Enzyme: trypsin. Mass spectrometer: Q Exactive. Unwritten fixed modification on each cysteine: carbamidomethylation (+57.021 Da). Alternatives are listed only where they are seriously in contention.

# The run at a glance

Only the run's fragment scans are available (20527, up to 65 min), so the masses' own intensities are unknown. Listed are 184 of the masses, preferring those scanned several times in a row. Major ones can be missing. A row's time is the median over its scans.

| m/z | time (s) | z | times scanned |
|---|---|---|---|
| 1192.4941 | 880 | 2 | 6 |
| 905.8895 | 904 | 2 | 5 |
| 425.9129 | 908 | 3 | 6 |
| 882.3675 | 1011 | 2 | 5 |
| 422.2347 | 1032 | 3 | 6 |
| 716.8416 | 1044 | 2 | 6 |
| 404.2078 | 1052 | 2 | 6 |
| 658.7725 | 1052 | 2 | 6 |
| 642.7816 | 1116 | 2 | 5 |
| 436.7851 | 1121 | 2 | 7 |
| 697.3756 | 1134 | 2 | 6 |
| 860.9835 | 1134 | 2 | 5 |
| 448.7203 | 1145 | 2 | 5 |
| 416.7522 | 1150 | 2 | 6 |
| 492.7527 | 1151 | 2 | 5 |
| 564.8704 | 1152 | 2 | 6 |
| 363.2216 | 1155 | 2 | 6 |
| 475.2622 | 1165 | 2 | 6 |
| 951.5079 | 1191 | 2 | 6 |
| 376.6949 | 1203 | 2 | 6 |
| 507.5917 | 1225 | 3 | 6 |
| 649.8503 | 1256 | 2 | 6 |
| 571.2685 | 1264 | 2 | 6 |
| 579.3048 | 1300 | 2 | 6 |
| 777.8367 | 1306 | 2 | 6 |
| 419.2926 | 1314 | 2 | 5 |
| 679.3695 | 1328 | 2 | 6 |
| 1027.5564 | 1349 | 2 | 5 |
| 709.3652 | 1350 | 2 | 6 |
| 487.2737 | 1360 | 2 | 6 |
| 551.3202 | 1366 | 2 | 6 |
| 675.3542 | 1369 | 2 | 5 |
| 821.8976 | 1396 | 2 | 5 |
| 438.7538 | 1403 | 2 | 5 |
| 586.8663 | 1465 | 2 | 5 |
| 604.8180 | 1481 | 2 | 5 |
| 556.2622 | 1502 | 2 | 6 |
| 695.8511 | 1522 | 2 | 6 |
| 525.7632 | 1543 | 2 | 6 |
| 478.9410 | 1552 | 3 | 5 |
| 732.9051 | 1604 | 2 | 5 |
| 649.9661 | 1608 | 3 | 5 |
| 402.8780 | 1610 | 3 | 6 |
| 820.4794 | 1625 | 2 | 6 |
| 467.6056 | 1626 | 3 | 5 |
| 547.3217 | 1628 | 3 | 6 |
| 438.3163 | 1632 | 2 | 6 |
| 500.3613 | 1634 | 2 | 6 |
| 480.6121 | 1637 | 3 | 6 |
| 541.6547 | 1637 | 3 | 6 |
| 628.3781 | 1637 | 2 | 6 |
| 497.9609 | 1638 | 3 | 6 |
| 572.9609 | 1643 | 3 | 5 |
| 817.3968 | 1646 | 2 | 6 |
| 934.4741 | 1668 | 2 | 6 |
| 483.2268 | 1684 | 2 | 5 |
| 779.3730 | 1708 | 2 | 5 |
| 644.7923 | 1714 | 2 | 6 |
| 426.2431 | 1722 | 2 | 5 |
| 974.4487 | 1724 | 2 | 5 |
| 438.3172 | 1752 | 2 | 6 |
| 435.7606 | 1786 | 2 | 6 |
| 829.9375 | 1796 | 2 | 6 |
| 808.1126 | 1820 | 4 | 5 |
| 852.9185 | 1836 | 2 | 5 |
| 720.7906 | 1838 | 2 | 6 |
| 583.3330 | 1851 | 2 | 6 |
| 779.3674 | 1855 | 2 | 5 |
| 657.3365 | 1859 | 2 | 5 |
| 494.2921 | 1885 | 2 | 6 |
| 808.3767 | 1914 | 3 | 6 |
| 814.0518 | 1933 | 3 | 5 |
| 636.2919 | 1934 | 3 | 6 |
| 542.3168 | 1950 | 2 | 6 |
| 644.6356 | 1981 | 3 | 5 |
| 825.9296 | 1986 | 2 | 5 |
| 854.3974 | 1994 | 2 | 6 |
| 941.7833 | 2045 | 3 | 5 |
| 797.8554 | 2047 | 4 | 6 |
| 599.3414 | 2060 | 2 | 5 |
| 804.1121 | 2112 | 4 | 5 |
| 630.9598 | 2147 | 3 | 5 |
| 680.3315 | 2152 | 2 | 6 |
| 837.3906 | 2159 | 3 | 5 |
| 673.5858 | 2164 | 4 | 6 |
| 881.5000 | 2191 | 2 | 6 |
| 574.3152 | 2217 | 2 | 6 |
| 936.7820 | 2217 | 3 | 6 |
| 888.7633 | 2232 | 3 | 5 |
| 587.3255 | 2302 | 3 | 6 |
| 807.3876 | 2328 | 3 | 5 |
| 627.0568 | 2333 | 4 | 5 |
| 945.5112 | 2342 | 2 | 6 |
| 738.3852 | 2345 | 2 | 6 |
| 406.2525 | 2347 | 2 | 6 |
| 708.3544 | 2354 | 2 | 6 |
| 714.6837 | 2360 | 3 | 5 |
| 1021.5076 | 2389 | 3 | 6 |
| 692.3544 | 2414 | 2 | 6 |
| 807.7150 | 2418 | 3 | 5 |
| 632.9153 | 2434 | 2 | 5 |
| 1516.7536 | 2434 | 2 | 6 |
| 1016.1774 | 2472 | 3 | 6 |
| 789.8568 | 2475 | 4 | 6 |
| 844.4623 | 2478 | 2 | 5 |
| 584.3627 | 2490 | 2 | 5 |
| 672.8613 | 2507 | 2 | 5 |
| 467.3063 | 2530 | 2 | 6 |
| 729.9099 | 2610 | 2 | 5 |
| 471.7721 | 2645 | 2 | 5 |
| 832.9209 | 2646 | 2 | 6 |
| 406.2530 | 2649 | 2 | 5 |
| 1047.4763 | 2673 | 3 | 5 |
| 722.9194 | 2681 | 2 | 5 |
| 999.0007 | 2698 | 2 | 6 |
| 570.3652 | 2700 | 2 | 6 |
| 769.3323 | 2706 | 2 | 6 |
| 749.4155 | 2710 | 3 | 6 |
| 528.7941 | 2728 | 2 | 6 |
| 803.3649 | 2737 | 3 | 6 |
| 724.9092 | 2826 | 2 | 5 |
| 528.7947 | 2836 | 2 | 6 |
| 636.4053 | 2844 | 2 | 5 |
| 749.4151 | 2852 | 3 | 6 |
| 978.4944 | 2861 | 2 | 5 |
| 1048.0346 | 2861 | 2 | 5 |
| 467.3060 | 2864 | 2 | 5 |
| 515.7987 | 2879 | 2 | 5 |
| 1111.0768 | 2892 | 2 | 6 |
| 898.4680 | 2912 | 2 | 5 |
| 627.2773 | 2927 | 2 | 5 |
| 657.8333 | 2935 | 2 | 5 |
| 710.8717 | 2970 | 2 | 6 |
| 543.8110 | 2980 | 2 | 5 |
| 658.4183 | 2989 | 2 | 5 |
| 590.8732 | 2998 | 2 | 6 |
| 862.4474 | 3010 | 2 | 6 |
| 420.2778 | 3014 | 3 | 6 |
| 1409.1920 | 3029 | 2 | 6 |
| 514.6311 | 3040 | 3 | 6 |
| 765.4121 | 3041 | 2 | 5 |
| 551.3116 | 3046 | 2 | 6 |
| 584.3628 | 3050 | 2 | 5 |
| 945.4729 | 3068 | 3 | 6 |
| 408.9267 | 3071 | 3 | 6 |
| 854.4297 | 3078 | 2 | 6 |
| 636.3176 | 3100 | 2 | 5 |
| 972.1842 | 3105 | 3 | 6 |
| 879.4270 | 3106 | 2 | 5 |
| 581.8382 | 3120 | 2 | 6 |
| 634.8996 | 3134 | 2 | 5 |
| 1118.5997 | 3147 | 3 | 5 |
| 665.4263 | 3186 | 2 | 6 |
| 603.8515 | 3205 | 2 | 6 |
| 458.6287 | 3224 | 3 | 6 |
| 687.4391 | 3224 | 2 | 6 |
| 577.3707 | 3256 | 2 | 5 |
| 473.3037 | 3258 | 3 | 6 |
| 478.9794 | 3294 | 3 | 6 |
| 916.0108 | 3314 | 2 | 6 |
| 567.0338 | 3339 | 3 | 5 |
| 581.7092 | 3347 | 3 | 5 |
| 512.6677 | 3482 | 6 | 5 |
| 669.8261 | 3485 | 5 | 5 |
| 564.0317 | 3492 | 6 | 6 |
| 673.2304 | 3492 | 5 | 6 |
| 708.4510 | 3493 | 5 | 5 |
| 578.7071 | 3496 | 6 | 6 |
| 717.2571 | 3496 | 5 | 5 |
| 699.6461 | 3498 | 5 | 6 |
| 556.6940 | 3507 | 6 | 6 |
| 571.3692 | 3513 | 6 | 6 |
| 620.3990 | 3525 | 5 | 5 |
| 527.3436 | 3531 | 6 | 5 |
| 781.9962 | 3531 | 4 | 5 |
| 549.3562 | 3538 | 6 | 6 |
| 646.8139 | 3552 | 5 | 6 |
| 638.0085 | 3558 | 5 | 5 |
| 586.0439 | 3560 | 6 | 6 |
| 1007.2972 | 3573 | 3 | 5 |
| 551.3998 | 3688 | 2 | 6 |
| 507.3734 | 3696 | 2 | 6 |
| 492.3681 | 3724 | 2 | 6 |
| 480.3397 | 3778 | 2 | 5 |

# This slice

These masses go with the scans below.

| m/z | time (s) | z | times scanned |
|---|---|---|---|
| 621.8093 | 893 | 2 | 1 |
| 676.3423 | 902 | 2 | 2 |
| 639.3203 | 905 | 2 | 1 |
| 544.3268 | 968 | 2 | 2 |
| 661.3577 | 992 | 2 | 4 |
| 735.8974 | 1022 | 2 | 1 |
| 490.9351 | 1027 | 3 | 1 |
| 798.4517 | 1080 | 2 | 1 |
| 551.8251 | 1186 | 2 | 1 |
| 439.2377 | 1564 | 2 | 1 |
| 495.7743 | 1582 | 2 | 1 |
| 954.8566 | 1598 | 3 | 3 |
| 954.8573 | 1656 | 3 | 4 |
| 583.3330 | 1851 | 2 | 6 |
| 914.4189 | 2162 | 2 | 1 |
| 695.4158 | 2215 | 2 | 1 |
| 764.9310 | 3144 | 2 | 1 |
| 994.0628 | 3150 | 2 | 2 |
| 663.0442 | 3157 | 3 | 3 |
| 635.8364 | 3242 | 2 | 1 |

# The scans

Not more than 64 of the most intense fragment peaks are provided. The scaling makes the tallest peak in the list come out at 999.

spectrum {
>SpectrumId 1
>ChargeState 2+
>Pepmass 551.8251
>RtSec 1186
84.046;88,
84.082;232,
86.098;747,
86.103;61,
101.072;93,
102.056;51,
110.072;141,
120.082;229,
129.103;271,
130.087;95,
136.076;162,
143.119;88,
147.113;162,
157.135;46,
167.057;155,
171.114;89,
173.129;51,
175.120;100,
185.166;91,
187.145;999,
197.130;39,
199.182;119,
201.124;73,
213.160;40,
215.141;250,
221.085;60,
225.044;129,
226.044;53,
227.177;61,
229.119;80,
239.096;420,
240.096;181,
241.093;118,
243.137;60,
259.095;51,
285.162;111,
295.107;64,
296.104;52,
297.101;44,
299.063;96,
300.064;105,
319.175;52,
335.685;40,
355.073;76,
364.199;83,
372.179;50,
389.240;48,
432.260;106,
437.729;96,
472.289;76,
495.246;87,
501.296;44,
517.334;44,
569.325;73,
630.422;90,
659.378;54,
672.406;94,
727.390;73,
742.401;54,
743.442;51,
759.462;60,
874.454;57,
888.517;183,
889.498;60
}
What each peak is: 147.113 -> y1 +K; 389.240 -> y3 +LE; 517.334 -> y4 +K; 630.422 -> y5 +I; 759.462 -> y6 +E; 888.517 -> y7 +E; 501.296 -> y8(2+) +L; 215.141 -> b2 +TL; 129.103 -> y1-H2O; 130.087 -> y1-NH3; 197.130 -> b2-H2O; 187.145 -> a2; 372.179 -> LEE internal; 84.046 -> imm. E-H2O; 84.082 -> imm. K-NH3; 86.098 -> imm. L/I; 102.056 -> imm. E
Best match: TLEEIKLEK
Reliability: very high, 99%
Competing matches: -
Probable co-eluting peptide: IDFGTHISGR (2+, m/z 551.79): 175.120 -> y1; 229.119 -> b2; 319.175 -> y3; 432.260 -> y4; 727.390 -> y7; 874.454 -> y8

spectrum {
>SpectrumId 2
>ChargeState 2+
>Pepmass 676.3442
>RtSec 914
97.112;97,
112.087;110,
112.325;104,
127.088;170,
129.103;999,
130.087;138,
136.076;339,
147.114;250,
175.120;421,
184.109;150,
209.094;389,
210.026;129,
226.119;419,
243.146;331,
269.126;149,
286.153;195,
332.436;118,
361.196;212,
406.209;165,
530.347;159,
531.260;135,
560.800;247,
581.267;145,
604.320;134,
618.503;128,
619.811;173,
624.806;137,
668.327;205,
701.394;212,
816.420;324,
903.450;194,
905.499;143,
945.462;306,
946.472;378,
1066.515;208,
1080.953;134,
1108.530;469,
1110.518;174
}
What each peak is: none
Best match: unknown

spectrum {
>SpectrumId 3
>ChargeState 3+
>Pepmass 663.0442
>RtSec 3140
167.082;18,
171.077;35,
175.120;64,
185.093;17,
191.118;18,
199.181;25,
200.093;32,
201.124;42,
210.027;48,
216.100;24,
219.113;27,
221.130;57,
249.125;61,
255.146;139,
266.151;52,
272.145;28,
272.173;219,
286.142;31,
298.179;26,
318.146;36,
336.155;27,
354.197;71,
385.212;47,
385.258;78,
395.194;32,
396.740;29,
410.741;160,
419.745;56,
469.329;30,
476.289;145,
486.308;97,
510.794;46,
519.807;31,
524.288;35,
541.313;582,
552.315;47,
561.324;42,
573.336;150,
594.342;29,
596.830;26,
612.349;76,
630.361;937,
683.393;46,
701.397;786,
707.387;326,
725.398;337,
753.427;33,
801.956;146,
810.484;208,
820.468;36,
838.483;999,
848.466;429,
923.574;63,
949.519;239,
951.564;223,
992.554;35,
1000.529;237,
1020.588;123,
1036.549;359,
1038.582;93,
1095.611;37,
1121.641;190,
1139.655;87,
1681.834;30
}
What each peak is: 175.120 -> y1 +R; 272.173 -> y2 +P; 385.258 -> y3 +I; 486.308 -> y4 +T; 573.336 -> y5 +S; 630.361 -> y6 +G; 701.397 -> y7 +A; 848.466 -> y8 +F; 949.519 -> y9 +T; 1036.549 -> y10 +S; 541.313 -> b5; 725.398 -> b7 +PS; 838.483 -> b8 +L; 419.745 -> b8(2+); 951.564 -> b9 +I; 476.289 -> b9(2+); 519.807 -> b10(2+) +S; 1139.655 -> b11 +T; 255.146 -> y2-NH3; 612.349 -> y6-H2O; 683.393 -> y7-H2O; 524.288 -> b5-NH3; 707.387 -> b7-H2O; 354.197 -> b7-H2O(2+); 820.468 -> b8-H2O; 410.741 -> b8-H2O(2+); 1020.588 -> b10-H2O; 510.794 -> b10-H2O(2+); 1121.641 -> b11-H2O; 561.324 -> b11-H2O(2+); 810.484 -> a8; 923.574 -> a9; 167.082 -> PS-H2O internal; 185.093 -> PS internal; 191.118 -> FA-CO internal; 201.124 -> SL internal; 216.100 -> AGS internal; 219.113 -> FA internal; 221.130 -> TF-CO internal; 249.125 -> TF internal; 286.142 -> GLD internal; 298.179 -> PSL internal; 318.146 -> STF-H2O internal; 336.155 -> STF internal; 385.212 -> VGLD internal
Best match: RVGLDPSLISTFAGSTIPR
Reliability: low, 50%
Competing matches: RVGLDPSLISTFAGSTLPR (low, 50%)

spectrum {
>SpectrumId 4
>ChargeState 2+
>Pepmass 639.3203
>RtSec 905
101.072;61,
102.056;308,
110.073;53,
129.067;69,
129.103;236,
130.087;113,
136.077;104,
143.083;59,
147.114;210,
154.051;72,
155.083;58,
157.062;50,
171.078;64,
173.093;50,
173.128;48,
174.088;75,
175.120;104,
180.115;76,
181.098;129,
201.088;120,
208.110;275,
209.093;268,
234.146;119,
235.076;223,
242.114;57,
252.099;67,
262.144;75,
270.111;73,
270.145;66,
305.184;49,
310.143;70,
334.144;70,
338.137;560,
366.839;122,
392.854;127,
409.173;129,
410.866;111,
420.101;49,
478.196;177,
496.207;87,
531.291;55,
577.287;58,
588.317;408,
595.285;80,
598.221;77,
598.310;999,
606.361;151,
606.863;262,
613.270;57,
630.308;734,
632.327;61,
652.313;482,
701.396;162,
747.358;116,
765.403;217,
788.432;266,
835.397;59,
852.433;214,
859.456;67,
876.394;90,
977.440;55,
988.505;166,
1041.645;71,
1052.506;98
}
What each peak is: 175.120 -> y1 +R; 595.285 -> y5; 652.313 -> y6 +G; 765.403 -> y7 +I; 852.433 -> y8 +S; 1052.506 -> y10 +EA; 531.291 -> y5-CH4SO; 577.287 -> y5-H2O; 588.317 -> y6-CH4SO; 701.396 -> y7-CH4SO; 788.432 -> y8-CH4SO; 835.397 -> y8-NH3; 208.110 -> b2-H2O; 209.093 -> b2-NH3; 338.137 -> b3-NH3; 409.173 -> b4-NH3; 496.207 -> b5-NH3; 101.072 -> a1; 630.308 -> precursor-H2O(2+); 334.144 -> SM[+15.9949]V internal; 102.056 -> imm. E
Best match: QPEASIGSM[+15.9949]VSR
Reliability: very high, 99%
Competing matches: -

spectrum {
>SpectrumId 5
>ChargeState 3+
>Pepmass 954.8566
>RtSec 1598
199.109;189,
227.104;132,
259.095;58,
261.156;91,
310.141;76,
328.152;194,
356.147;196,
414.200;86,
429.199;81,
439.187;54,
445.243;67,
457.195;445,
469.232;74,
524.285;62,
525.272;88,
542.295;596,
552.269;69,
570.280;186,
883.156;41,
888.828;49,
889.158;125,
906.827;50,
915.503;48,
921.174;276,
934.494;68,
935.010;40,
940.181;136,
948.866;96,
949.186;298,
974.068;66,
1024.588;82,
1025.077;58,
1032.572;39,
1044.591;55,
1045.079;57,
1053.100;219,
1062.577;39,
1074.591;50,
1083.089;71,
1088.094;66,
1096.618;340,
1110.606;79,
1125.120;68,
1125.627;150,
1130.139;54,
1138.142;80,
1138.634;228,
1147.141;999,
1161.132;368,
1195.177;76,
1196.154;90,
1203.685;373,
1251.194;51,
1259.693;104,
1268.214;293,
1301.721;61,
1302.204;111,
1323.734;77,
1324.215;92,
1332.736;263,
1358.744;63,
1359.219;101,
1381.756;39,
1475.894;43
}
What each peak is: 261.156 -> y2 +NK; 445.243 -> y4 +PS; 542.295 -> y5 +P; 974.068 -> y19(2+); 1024.588 -> y20(2+) +T; 1053.100 -> y21(2+) +G; 1096.618 -> y22(2+) +S; 1147.141 -> y23(2+) +T; 1203.685 -> y24(2+) +I; 1268.214 -> y25(2+) +E; 1332.736 -> y26(2+) +E; 921.174 -> y27(3+) +P; 199.109 -> b2 +TP; 328.152 -> b3 +E; 457.195 -> b4 +E; 570.280 -> b5 +I; 934.494 -> b18(2+); 1125.627 -> b22(2+); 1161.132 -> b23(2+) +A; 524.285 -> y5-H2O; 525.272 -> y5-NH3; 1044.591 -> y21-NH3(2+); 1088.094 -> y22-NH3(2+); 1138.142 -> y23-H2O(2+); 1138.634 -> y23-NH3(2+); 1195.177 -> y24-NH3(2+); 1259.693 -> y25-NH3(2+); 1323.734 -> y26-H2O(2+); 1324.215 -> y26-NH3(2+); 310.141 -> b3-H2O; 439.187 -> b4-H2O; 552.269 -> b5-H2O; 429.199 -> a4; 949.186 -> precursor-NH3(3+); 227.104 -> PE internal; 259.095 -> EE internal; 356.147 -> PEE internal; 469.232 -> PEEI internal
Best match: TPEEITSGTGGTTRPIIRPATLAPPSNK
Reliability: low, 45%
Competing matches: TPEEITSGTSGTARPIIRPATLAPPSNK (low, 40%); other (very low, 15%)

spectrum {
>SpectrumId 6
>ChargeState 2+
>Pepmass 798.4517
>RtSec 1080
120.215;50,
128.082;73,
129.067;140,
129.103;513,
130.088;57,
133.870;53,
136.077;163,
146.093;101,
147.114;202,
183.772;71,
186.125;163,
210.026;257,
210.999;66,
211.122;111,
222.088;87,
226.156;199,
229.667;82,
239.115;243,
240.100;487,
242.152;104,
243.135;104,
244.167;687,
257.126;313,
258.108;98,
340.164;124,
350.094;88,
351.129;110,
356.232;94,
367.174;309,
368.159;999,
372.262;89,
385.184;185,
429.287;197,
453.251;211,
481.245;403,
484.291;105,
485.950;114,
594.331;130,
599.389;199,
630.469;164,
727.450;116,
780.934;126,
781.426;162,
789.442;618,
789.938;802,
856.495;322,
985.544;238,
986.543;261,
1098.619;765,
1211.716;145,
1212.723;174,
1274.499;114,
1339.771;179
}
What each peak is: 147.114 -> y1 +K; 244.167 -> y2 +P; 372.262 -> y3 +K; 429.287 -> y4 +G; 599.389 -> y6 +GL; 727.450 -> y7 +Q; 856.495 -> y8 +E; 985.544 -> y9 +E; 1098.619 -> y10 +L; 1211.716 -> y11 +I; 1339.771 -> y12 +Q; 257.126 -> b2 +QQ; 385.184 -> b3 +Q; 129.103 -> y1-H2O; 130.088 -> y1-NH3; 226.156 -> y2-H2O; 239.115 -> b2-H2O; 240.100 -> b2-NH3; 367.174 -> b3-H2O; 368.159 -> b3-NH3; 481.245 -> b4-NH3; 594.331 -> b5-NH3; 789.442 -> precursor-H2O(2+); 789.938 -> precursor-NH3(2+); 186.125 -> GK internal; 242.152 -> QI internal; 243.135 -> LE internal; 258.108 -> EQ internal; 356.232 -> GLGK internal; 986.543 -> y9 M+1; 1212.723 -> y11 M+1
Best match: QQQILEEQGLGKPK
Reliability: very high, 99%
Competing matches: -

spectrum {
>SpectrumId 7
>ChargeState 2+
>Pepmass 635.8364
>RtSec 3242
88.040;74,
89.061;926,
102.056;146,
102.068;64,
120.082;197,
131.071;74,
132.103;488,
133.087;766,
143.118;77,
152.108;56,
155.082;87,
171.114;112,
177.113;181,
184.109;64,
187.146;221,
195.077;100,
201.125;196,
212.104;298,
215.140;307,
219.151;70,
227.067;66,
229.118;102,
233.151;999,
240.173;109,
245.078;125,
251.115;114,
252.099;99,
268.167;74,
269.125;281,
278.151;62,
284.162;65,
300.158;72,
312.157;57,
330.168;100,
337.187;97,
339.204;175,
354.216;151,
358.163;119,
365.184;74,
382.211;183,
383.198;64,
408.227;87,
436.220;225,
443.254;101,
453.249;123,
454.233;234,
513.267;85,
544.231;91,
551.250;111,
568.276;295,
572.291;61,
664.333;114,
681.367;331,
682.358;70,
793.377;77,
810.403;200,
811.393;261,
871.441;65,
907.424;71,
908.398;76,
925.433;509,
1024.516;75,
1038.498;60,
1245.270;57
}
What each peak is: 132.103 -> y1 +L; 233.151 -> y2 +T; 212.104 -> b2 +NP; 269.125 -> b3 +G; 382.211 -> b4 +I; 453.249 -> b5 +A; 568.276 -> b6 +D; 681.367 -> b7 +I; 810.403 -> b8 +E; 925.433 -> b9 +D; 215.140 -> y2-H2O; 443.254 -> y4-H2O; 572.291 -> y5-H2O; 871.441 -> y8-H2O; 195.077 -> b2-NH3; 251.115 -> b3-H2O; 252.099 -> b3-NH3; 365.184 -> b4-NH3; 436.220 -> b5-NH3; 551.250 -> b6-NH3; 664.333 -> b7-NH3; 793.377 -> b8-NH3; 907.424 -> b9-H2O; 908.398 -> b9-NH3; 184.109 -> a2; 354.216 -> a4; 143.118 -> GI-CO internal; 155.082 -> PG internal; 171.114 -> GI internal; 201.125 -> DI-CO internal; 227.067 -> ED-H2O internal; 229.118 -> DI internal; 245.078 -> ED internal; 268.167 -> PGI internal; 300.158 -> IAD internal; 312.157 -> DLT-H2O internal; 330.168 -> DLT internal; 339.204 -> PGIA internal; 358.163 -> DIE internal; 454.233 -> PGIAD internal; 88.040 -> imm. D; 102.056 -> imm. E
Best match: NPGIADIEDLTL
Reliability: very high, 99%
Competing matches: -

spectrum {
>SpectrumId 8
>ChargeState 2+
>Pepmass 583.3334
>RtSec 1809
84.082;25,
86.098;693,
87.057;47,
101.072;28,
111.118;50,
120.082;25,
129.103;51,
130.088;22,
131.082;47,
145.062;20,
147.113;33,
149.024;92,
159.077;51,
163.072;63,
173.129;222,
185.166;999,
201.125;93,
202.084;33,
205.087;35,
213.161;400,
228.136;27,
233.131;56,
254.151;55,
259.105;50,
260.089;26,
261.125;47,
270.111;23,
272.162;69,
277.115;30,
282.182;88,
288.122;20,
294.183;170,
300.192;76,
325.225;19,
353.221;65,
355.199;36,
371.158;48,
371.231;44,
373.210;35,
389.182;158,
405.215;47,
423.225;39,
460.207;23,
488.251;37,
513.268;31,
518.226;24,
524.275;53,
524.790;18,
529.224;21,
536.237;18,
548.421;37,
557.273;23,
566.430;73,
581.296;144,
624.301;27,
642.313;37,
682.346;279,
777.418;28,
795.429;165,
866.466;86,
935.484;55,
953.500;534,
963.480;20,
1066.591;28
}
What each peak is: 147.113 -> y1 +K; 294.183 -> y2 +F; 423.225 -> y3 +E; 524.275 -> y4 +T; 581.296 -> y5 +G; 682.346 -> y6 +T; 795.429 -> y7 +L; 866.466 -> y8 +A; 953.500 -> y9 +S; 1066.591 -> y10 +L; 213.161 -> b2 +VL; 300.192 -> b3 +S; 371.231 -> b4 +A; 129.103 -> y1-H2O; 130.088 -> y1-NH3; 405.215 -> y3-H2O; 777.418 -> y7-H2O; 935.484 -> y9-H2O; 524.790 -> y10-H2O(2+); 282.182 -> b3-H2O; 353.221 -> b4-H2O; 185.166 -> a2; 131.082 -> SA-CO internal; 159.077 -> SA internal; 173.129 -> LS-CO internal; 201.125 -> LS internal; 254.151 -> LSA-H2O internal; 270.111 -> GTE-H2O internal; 272.162 -> LSA internal; 288.122 -> GTE internal; 373.210 -> SALT internal; 84.082 -> imm. K-NH3; 86.098 -> imm. L/I; 120.082 -> imm. F
Best match: VLSALTGTEFK
Reliability: very high, 99%
Competing matches: -

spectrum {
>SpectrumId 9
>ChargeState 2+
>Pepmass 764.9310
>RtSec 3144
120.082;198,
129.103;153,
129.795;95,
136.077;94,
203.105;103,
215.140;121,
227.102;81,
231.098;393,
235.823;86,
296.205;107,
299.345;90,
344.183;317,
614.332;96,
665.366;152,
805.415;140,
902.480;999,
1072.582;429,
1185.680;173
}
What each peak is: 805.415 -> y7; 902.480 -> y8 +P; 1072.582 -> y10 +GL; 1185.680 -> y11 +I; 231.098 -> b2 +TE; 344.183 -> b3 +L; 203.105 -> a2; 227.102 -> PE internal; 120.082 -> imm. F
Best match: TELIGLPPEFSIGR
Reliability: high, 90%
Competing matches: -

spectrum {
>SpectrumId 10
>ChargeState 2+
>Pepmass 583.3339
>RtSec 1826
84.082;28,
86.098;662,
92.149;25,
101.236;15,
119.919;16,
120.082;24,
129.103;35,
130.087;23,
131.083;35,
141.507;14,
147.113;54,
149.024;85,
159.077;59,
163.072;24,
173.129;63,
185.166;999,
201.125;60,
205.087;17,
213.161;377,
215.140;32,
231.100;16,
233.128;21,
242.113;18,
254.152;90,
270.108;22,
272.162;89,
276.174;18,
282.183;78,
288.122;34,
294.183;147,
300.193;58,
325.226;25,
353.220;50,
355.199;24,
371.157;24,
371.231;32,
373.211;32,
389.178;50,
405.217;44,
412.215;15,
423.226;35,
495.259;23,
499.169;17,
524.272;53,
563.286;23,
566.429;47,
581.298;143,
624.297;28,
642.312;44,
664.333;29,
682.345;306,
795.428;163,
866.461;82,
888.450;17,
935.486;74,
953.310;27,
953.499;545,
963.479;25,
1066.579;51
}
The same precursor as scan 8 and at about the same time. The peaks in common include that scan's y3, y4, y5, y6, y7, y8, y9 and y10.
What each peak is: 147.113 -> y1 +K; 294.183 -> y2 +F; 423.226 -> y3 +E; 524.272 -> y4 +T; 581.298 -> y5 +G; 682.345 -> y6 +T; 795.428 -> y7 +L; 866.461 -> y8 +A; 953.499 -> y9 +S; 1066.579 -> y10 +L; 213.161 -> b2 +VL; 300.193 -> b3 +S; 371.231 -> b4 +A; 129.103 -> y1-H2O; 130.087 -> y1-NH3; 276.174 -> y2-H2O; 405.217 -> y3-H2O; 563.286 -> y5-H2O; 664.333 -> y6-H2O; 935.486 -> y9-H2O; 282.183 -> b3-H2O; 353.220 -> b4-H2O; 185.166 -> a2; 131.083 -> SA-CO internal; 159.077 -> SA internal; 173.129 -> LS-CO internal; 201.125 -> LS internal; 215.140 -> LT internal; 231.100 -> TE internal; 254.152 -> LSA-H2O internal; 270.108 -> GTE-H2O internal; 272.162 -> LSA internal; 288.122 -> GTE internal; 373.211 -> SALT internal; 84.082 -> imm. K-NH3; 86.098 -> imm. L/I; 120.082 -> imm. F
Best match: VLSALTGTEFK
Reliability: very high, 99%
Competing matches: -

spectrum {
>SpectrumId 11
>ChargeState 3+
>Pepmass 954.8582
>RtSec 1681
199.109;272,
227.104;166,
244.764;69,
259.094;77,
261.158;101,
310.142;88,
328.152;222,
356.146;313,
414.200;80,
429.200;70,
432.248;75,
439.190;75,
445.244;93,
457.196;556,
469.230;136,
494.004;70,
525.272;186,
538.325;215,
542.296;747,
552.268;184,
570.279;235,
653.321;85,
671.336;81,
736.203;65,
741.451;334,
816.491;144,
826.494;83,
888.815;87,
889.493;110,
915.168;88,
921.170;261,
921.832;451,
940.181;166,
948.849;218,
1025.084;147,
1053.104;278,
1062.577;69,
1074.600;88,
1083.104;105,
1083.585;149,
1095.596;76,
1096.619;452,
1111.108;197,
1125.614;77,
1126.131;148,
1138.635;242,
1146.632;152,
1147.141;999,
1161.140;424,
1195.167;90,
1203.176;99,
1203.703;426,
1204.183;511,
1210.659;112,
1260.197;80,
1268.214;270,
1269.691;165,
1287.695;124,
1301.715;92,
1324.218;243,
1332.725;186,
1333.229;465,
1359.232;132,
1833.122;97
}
What each peak is: 261.158 -> y2 +NK; 445.244 -> y4 +PS; 542.296 -> y5 +P; 1053.104 -> y21(2+); 1096.619 -> y22(2+) +S; 1147.141 -> y23(2+) +T; 1268.214 -> y25(2+) +EI; 1332.725 -> y26(2+) +E; 921.170 -> y27(3+) +P; 199.109 -> b2 +TP; 328.152 -> b3 +E; 457.196 -> b4 +E; 570.279 -> b5 +I; 671.336 -> b6 +T; 1125.614 -> b22(2+); 1161.140 -> b23(2+) +A; 1301.715 -> b26(2+) +PPS; 525.272 -> y5-NH3; 1138.635 -> y23-NH3(2+); 1195.167 -> y24-NH3(2+); 1324.218 -> y26-NH3(2+); 310.142 -> b3-H2O; 439.190 -> b4-H2O; 552.268 -> b5-H2O; 653.321 -> b6-H2O; 429.200 -> a4; 948.849 -> precursor-H2O(3+); 227.104 -> PE internal; 259.094 -> EE internal; 356.146 -> PEE internal; 469.230 -> PEEI internal; 1333.229 -> y26(2+) M+1
Best match: TPEEITSGTSGTARPIIRPATLAPPSNK
Reliability: very low, 30%
Competing matches: TPEEITSGTGGTTRPIIRPATLAPPSNK (very low, 30%); TPEEITSGASGTTRPIIRPATLAPPSNK (very low, 25%)

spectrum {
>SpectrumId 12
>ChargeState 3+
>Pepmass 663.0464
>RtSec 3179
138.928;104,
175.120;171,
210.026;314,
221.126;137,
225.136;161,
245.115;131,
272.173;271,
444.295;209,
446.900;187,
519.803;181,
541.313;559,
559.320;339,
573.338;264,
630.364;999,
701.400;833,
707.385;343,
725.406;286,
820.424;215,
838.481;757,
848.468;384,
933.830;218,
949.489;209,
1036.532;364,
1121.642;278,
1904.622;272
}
What each peak is: 175.120 -> y1 +R; 272.173 -> y2 +P; 573.338 -> y5 +STI; 630.364 -> y6 +G; 701.400 -> y7 +A; 848.468 -> y8 +F; 541.313 -> b5; 725.406 -> b7 +PS; 838.481 -> b8 +L; 519.803 -> b10(2+) +IS; 707.385 -> b7-H2O; 1121.642 -> b11-H2O
Best match: RVGLDPSLISTFAGSTIPR
Reliability: low, 50%
Competing matches: RVGLDPSLISTFAGSTLPR (low, 50%)

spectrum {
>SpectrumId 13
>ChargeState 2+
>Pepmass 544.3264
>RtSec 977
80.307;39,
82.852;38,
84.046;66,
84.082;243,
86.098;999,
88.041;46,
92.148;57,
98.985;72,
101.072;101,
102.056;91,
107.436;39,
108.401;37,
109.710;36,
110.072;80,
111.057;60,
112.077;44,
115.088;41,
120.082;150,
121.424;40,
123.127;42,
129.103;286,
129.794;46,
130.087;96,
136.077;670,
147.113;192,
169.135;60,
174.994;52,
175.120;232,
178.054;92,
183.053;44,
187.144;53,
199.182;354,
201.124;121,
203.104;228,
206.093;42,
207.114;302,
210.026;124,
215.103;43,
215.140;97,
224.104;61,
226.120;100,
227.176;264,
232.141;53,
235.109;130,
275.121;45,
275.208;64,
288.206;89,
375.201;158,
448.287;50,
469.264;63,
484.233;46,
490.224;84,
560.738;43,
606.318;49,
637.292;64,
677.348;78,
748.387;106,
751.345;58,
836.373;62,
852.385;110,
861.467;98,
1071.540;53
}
What each peak is: 147.113 -> y1 +K; 275.208 -> y2 +K; 606.318 -> y5 +TDD; 677.348 -> y6 +A; 748.387 -> y7 +A; 861.467 -> y8 +L; 227.176 -> b2 +IL; 129.103 -> y1-H2O; 130.087 -> y1-NH3; 199.182 -> a2; 84.082 -> imm. K-NH3; 86.098 -> imm. L/I; 88.041 -> imm. D
Best match: ILLAATDDKK
Reliability: very high, 99%
Competing matches: -

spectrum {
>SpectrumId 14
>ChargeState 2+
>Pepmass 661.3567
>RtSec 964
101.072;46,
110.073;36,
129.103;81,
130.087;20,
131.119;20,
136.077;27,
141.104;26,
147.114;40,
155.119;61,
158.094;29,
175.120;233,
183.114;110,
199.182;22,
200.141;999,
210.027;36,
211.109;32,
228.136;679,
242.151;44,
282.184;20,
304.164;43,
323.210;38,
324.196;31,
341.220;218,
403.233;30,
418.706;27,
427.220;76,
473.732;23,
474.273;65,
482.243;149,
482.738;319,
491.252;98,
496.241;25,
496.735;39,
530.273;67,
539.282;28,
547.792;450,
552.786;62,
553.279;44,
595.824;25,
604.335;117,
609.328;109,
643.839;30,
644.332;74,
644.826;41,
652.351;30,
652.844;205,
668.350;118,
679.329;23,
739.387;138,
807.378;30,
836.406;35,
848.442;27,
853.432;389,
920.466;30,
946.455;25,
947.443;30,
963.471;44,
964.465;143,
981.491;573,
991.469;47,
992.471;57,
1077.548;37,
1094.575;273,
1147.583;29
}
What each peak is: 175.120 -> y1 +R; 304.164 -> y2 +E; 403.233 -> y3 +V; 474.273 -> y4 +A; 848.442 -> b8; 1147.583 -> b11 +AVE; 158.094 -> y1-NH3; 552.786 -> y10-NH3(2+); 609.328 -> y11-NH3(2+); 183.114 -> b2-H2O; 652.351 -> precursor-H2O(2+); 652.844 -> precursor-NH3(2+)
Best match: SIPFGMKSAVER
Reliability: very low, 35%
Competing matches: NLIQNAYTVER isolated at M+1 (very low, 10%); other (low, 55%)

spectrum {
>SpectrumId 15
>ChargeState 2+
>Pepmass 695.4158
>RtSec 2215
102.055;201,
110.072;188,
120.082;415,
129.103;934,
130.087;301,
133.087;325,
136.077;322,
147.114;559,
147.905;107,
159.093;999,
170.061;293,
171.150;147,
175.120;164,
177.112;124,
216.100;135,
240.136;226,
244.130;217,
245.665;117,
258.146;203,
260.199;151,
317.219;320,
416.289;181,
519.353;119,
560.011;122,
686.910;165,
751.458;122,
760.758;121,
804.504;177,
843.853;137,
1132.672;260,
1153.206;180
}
What each peak is: 147.114 -> y1 +K; 260.199 -> y2 +L; 317.219 -> y3 +G; 416.289 -> y4 +V; 804.504 -> y7 +QLF; 1132.672 -> y10 +TNI; 258.146 -> b2 +KE; 129.103 -> y1-H2O; 130.087 -> y1-NH3; 240.136 -> b2-H2O; 102.055 -> imm. E; 120.082 -> imm. F
Best match: KETNIQLFVGLK
Reliability: very high, 99%
Competing matches: -

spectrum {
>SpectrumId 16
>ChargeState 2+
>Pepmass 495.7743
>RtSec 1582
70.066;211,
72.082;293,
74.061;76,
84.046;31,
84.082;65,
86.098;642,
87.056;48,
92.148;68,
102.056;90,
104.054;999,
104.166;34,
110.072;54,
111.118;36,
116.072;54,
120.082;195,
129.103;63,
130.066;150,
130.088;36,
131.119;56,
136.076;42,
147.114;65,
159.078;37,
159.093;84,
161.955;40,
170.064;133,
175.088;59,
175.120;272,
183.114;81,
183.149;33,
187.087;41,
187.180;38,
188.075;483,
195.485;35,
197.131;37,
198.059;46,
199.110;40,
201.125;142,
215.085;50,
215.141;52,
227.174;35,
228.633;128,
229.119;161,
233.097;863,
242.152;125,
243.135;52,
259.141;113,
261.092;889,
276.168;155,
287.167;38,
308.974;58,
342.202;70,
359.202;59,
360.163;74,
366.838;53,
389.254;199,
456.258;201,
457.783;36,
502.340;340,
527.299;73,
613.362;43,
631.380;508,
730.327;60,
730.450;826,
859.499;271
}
What each peak is: 175.120 -> y1 +R; 276.168 -> y2 +T; 389.254 -> y3 +I; 502.340 -> y4 +L; 631.380 -> y5 +E; 730.450 -> y6 +V; 859.499 -> y7 +E; 261.092 -> b2 +ME; 360.163 -> b3 +V; 259.141 -> y2-NH3; 233.097 -> a2; 197.131 -> IT-H2O internal; 201.125 -> EV-CO internal; 215.141 -> IT internal; 229.119 -> EV internal; 243.135 -> EL internal; 342.202 -> VEL internal; 72.082 -> imm. V; 74.061 -> imm. T; 84.046 -> imm. E-H2O; 86.098 -> imm. L/I; 102.056 -> imm. E; 104.054 -> imm. M
Best match: MEVELITR
Reliability: very high, 99%
Competing matches: -

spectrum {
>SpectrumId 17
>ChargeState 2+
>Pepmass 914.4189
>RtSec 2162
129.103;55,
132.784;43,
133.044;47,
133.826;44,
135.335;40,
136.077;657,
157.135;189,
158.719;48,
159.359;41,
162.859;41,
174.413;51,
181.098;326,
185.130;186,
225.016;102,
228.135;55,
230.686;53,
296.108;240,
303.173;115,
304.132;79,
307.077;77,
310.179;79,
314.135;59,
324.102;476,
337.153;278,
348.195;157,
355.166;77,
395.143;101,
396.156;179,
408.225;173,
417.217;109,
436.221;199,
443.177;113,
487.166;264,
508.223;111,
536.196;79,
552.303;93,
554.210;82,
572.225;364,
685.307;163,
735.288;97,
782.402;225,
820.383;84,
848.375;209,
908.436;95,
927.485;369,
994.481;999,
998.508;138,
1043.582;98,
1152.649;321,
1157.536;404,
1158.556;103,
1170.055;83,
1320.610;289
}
What each peak is: 310.179 -> y2 +YK; 552.303 -> y4 +EI; 782.402 -> y6 +TE; 994.481 -> y8 +PD; 1157.536 -> y9 +Y; 1320.610 -> y10 +Y; 185.130 -> b2 +AL; 348.195 -> b3 +Y; 508.223 -> b4 +C; 129.103 -> y1-H2O; 157.135 -> a2; 314.135 -> PDT internal; 443.177 -> PDTE internal; 487.166 -> YCY internal; 572.225 -> PDTEE internal; 685.307 -> PDTEEI internal; 133.044 -> imm. C(cam); 136.077 -> imm. Y
Best match: ALYCYYPDTEEIYK
Reliability: very high, 99%
Competing matches: -

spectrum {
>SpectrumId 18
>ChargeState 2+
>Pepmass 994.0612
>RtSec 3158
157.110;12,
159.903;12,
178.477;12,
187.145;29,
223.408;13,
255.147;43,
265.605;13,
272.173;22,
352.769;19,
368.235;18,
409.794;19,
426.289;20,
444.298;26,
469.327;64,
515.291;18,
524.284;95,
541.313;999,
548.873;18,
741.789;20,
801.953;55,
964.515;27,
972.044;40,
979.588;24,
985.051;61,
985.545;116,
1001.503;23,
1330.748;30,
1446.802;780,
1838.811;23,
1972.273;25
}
What each peak is: 272.173 -> y2 +PR; 1446.802 -> y14; 426.289 -> b4; 541.313 -> b5 +D; 157.110 -> y1-H2O; 255.147 -> y2-NH3; 368.235 -> y3-NH3; 524.284 -> b5-NH3; 985.051 -> precursor-H2O(2+); 985.545 -> precursor-NH3(2+)
Best match: RVGLDPSLISTFAGSTIPR
Reliability: very low, 30%
Competing matches: RVGLDPSLISTFAGSTLPR (very low, 30%); other (low, 40%)

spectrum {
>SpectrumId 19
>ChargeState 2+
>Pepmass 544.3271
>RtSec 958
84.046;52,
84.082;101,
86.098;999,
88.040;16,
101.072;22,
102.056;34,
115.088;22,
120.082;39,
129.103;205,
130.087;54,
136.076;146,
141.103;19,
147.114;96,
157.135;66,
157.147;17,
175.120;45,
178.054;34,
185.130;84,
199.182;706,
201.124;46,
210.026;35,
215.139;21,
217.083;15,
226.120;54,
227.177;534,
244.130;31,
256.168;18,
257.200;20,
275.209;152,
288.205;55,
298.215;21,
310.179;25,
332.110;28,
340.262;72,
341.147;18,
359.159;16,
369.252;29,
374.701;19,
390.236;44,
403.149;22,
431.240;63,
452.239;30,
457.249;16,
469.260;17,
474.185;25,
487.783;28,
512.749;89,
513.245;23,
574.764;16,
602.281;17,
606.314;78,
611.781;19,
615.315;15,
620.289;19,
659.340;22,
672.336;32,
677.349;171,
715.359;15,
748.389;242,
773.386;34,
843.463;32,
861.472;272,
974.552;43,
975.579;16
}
Same precursor as scan 13 and at about the same time. Recurring here: that scan's b2, y1, y2, y5, y6, y7 and y8.
What each peak is: 147.114 -> y1 +K; 275.209 -> y2 +K; 390.236 -> y3 +D; 606.314 -> y5 +TD; 677.349 -> y6 +A; 748.389 -> y7 +A; 374.701 -> y7(2+); 861.472 -> y8 +L; 431.240 -> y8(2+); 974.552 -> y9 +L; 487.783 -> y9(2+); 227.177 -> b2 +IL; 340.262 -> b3 +L; 129.103 -> y1-H2O; 130.087 -> y1-NH3; 257.200 -> y2-H2O; 659.340 -> y6-H2O; 843.463 -> y8-H2O; 199.182 -> a2; 157.135 -> LA-CO internal; 185.130 -> LA internal; 217.083 -> TD internal; 244.130 -> DK internal; 256.168 -> LAA internal; 298.215 -> LLA internal; 332.110 -> TDD internal; 359.159 -> DDK internal; 369.252 -> LLAA internal; 403.149 -> ATDD internal; 84.082 -> imm. K-NH3; 86.098 -> imm. L/I; 88.040 -> imm. D
Best match: ILLAATDDKK
Reliability: very high, 99%
Competing matches: -

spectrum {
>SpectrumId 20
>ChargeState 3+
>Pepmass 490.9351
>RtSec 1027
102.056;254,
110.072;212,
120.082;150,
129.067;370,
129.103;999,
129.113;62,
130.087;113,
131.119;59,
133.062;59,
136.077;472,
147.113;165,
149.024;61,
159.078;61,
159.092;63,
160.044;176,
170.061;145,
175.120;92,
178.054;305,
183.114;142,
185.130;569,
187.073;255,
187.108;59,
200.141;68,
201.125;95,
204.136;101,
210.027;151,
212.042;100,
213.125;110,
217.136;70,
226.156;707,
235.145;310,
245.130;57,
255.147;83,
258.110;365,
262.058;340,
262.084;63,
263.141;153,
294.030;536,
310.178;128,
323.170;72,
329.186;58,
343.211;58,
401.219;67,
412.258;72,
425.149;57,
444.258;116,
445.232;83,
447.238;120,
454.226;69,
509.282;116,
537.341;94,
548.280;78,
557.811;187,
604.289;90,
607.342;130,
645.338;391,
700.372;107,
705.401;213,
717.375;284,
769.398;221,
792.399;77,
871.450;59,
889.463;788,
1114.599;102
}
What each peak is: 147.113 -> y1 +K; 310.178 -> y2 +Y; 447.238 -> y3 +H; 548.280 -> y4 +T; 645.338 -> y5 +P; 323.170 -> y5(2+); 792.399 -> y6 +F; 889.463 -> y7 +P; 445.232 -> y7(2+); 509.282 -> y8(2+) +K; 1114.599 -> y9 +P; 557.811 -> y9(2+); 607.342 -> y10(2+) +V; 700.372 -> y12(2+) +GE; 129.067 -> b2 +AG; 258.110 -> b3 +E; 454.226 -> b5 +VP; 129.103 -> y1-H2O; 130.087 -> y1-NH3; 871.450 -> y7-H2O; 102.056 -> imm. E; 110.072 -> imm. H; 120.082 -> imm. F; 136.077 -> imm. Y
Best match: AGEVPKPFPTHYK
Reliability: very high, 99%
Competing matches: -

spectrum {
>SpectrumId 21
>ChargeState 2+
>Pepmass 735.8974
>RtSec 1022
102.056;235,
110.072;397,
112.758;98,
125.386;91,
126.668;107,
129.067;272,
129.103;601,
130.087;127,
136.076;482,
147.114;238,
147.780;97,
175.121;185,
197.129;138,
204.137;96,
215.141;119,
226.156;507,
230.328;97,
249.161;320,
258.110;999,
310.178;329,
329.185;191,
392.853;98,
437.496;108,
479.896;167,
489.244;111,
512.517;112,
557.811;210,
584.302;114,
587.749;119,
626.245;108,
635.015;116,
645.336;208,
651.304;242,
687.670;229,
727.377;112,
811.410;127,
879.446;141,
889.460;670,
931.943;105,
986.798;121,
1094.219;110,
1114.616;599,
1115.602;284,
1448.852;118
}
Same neutral mass as scan 20, in a different charge state and at about the same time. The peaks in common include scan 20's b2, b3, y1, y2, y5, y7, y9 and y9(2+).
What each peak is: 147.114 -> y1 +K; 310.178 -> y2 +Y; 645.336 -> y5 +PTH; 889.460 -> y7 +PF; 1114.616 -> y9 +PK; 557.811 -> y9(2+); 129.067 -> b2 +AG; 258.110 -> b3 +E; 129.103 -> y1-H2O; 130.087 -> y1-NH3; 727.377 -> precursor-NH3(2+); 197.129 -> VP internal; 226.156 -> PK internal; 102.056 -> imm. E; 110.072 -> imm. H; 136.076 -> imm. Y
Best match: AGEVPKPFPTHYK
Reliability: very high, 99%
Competing matches: -

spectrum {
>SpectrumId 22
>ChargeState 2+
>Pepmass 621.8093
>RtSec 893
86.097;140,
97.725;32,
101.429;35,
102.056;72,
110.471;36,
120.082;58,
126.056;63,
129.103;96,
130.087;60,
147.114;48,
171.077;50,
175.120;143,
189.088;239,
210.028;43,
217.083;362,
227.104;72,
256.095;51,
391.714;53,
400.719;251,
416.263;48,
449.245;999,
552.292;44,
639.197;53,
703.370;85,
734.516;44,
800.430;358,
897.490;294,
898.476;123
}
What each peak is: 175.120 -> y1 +R; 416.263 -> y3 +LQ; 703.370 -> y6 +GTE; 800.430 -> y7 +P; 400.719 -> y7(2+); 897.490 -> y8 +P; 449.245 -> y8(2+); 217.083 -> b2 +SE; 391.714 -> y7-H2O(2+); 189.088 -> a2; 227.104 -> EP internal; 86.097 -> imm. L/I; 102.056 -> imm. E
Best match: SEEPPGTELQR
Reliability: very high, 99%
Competing matches: -

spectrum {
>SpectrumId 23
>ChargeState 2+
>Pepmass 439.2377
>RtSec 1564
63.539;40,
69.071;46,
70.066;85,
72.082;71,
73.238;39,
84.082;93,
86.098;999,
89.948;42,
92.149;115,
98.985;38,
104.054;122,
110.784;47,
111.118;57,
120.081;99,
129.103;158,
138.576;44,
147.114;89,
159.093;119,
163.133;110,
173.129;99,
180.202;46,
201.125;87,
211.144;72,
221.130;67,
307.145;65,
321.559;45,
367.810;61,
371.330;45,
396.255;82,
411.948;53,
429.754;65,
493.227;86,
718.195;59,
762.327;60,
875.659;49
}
What each peak is: 147.114 -> y1 +K; 307.145 -> y2 +C; 493.227 -> y3 +W; 201.125 -> b2 +IS; 129.103 -> y1-H2O; 173.129 -> a2; 84.082 -> imm. K-NH3; 86.098 -> imm. L/I; 159.093 -> imm. W
Best match: ISIAWCK
Reliability: very low, 30%
Competing matches: other (moderate, 70%)

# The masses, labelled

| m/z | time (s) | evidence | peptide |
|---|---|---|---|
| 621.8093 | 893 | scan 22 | SEEPPGTELQR |
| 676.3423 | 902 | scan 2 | unknown |
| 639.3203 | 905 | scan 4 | QPEASIGSM[+15.9949]VSR |
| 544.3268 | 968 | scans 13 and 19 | ILLAATDDKK |
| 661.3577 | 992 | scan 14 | SIPFGMKSAVER (only a guess) |
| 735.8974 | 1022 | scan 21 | AGEVPKPFPTHYK |
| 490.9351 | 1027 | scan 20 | AGEVPKPFPTHYK |
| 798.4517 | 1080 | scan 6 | QQQILEEQGLGKPK |
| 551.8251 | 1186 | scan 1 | TLEEIKLEK |
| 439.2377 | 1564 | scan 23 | ISIAWCK (only a guess) |
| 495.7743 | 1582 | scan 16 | MEVELITR |
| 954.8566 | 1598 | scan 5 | TPEEITSGTGGTTRPIIRPATLAPPSNK (only a guess) |
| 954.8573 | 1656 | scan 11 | TPEEITSGTSGTARPIIRPATLAPPSNK (only a guess) |
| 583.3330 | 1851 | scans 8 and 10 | VLSALTGTEFK |
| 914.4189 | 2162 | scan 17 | ALYCYYPDTEEIYK |
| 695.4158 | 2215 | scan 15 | KETNIQLFVGLK |
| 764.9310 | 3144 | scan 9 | TELIGLPPEFSIGR |
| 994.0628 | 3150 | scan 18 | RVGLDPSLISTFAGSTIPR (only a guess) |
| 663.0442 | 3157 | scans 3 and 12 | RVGLDPSLISTFAGSTIPR (I or L uncertain) |
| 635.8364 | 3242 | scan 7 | NPGIADIEDLTL |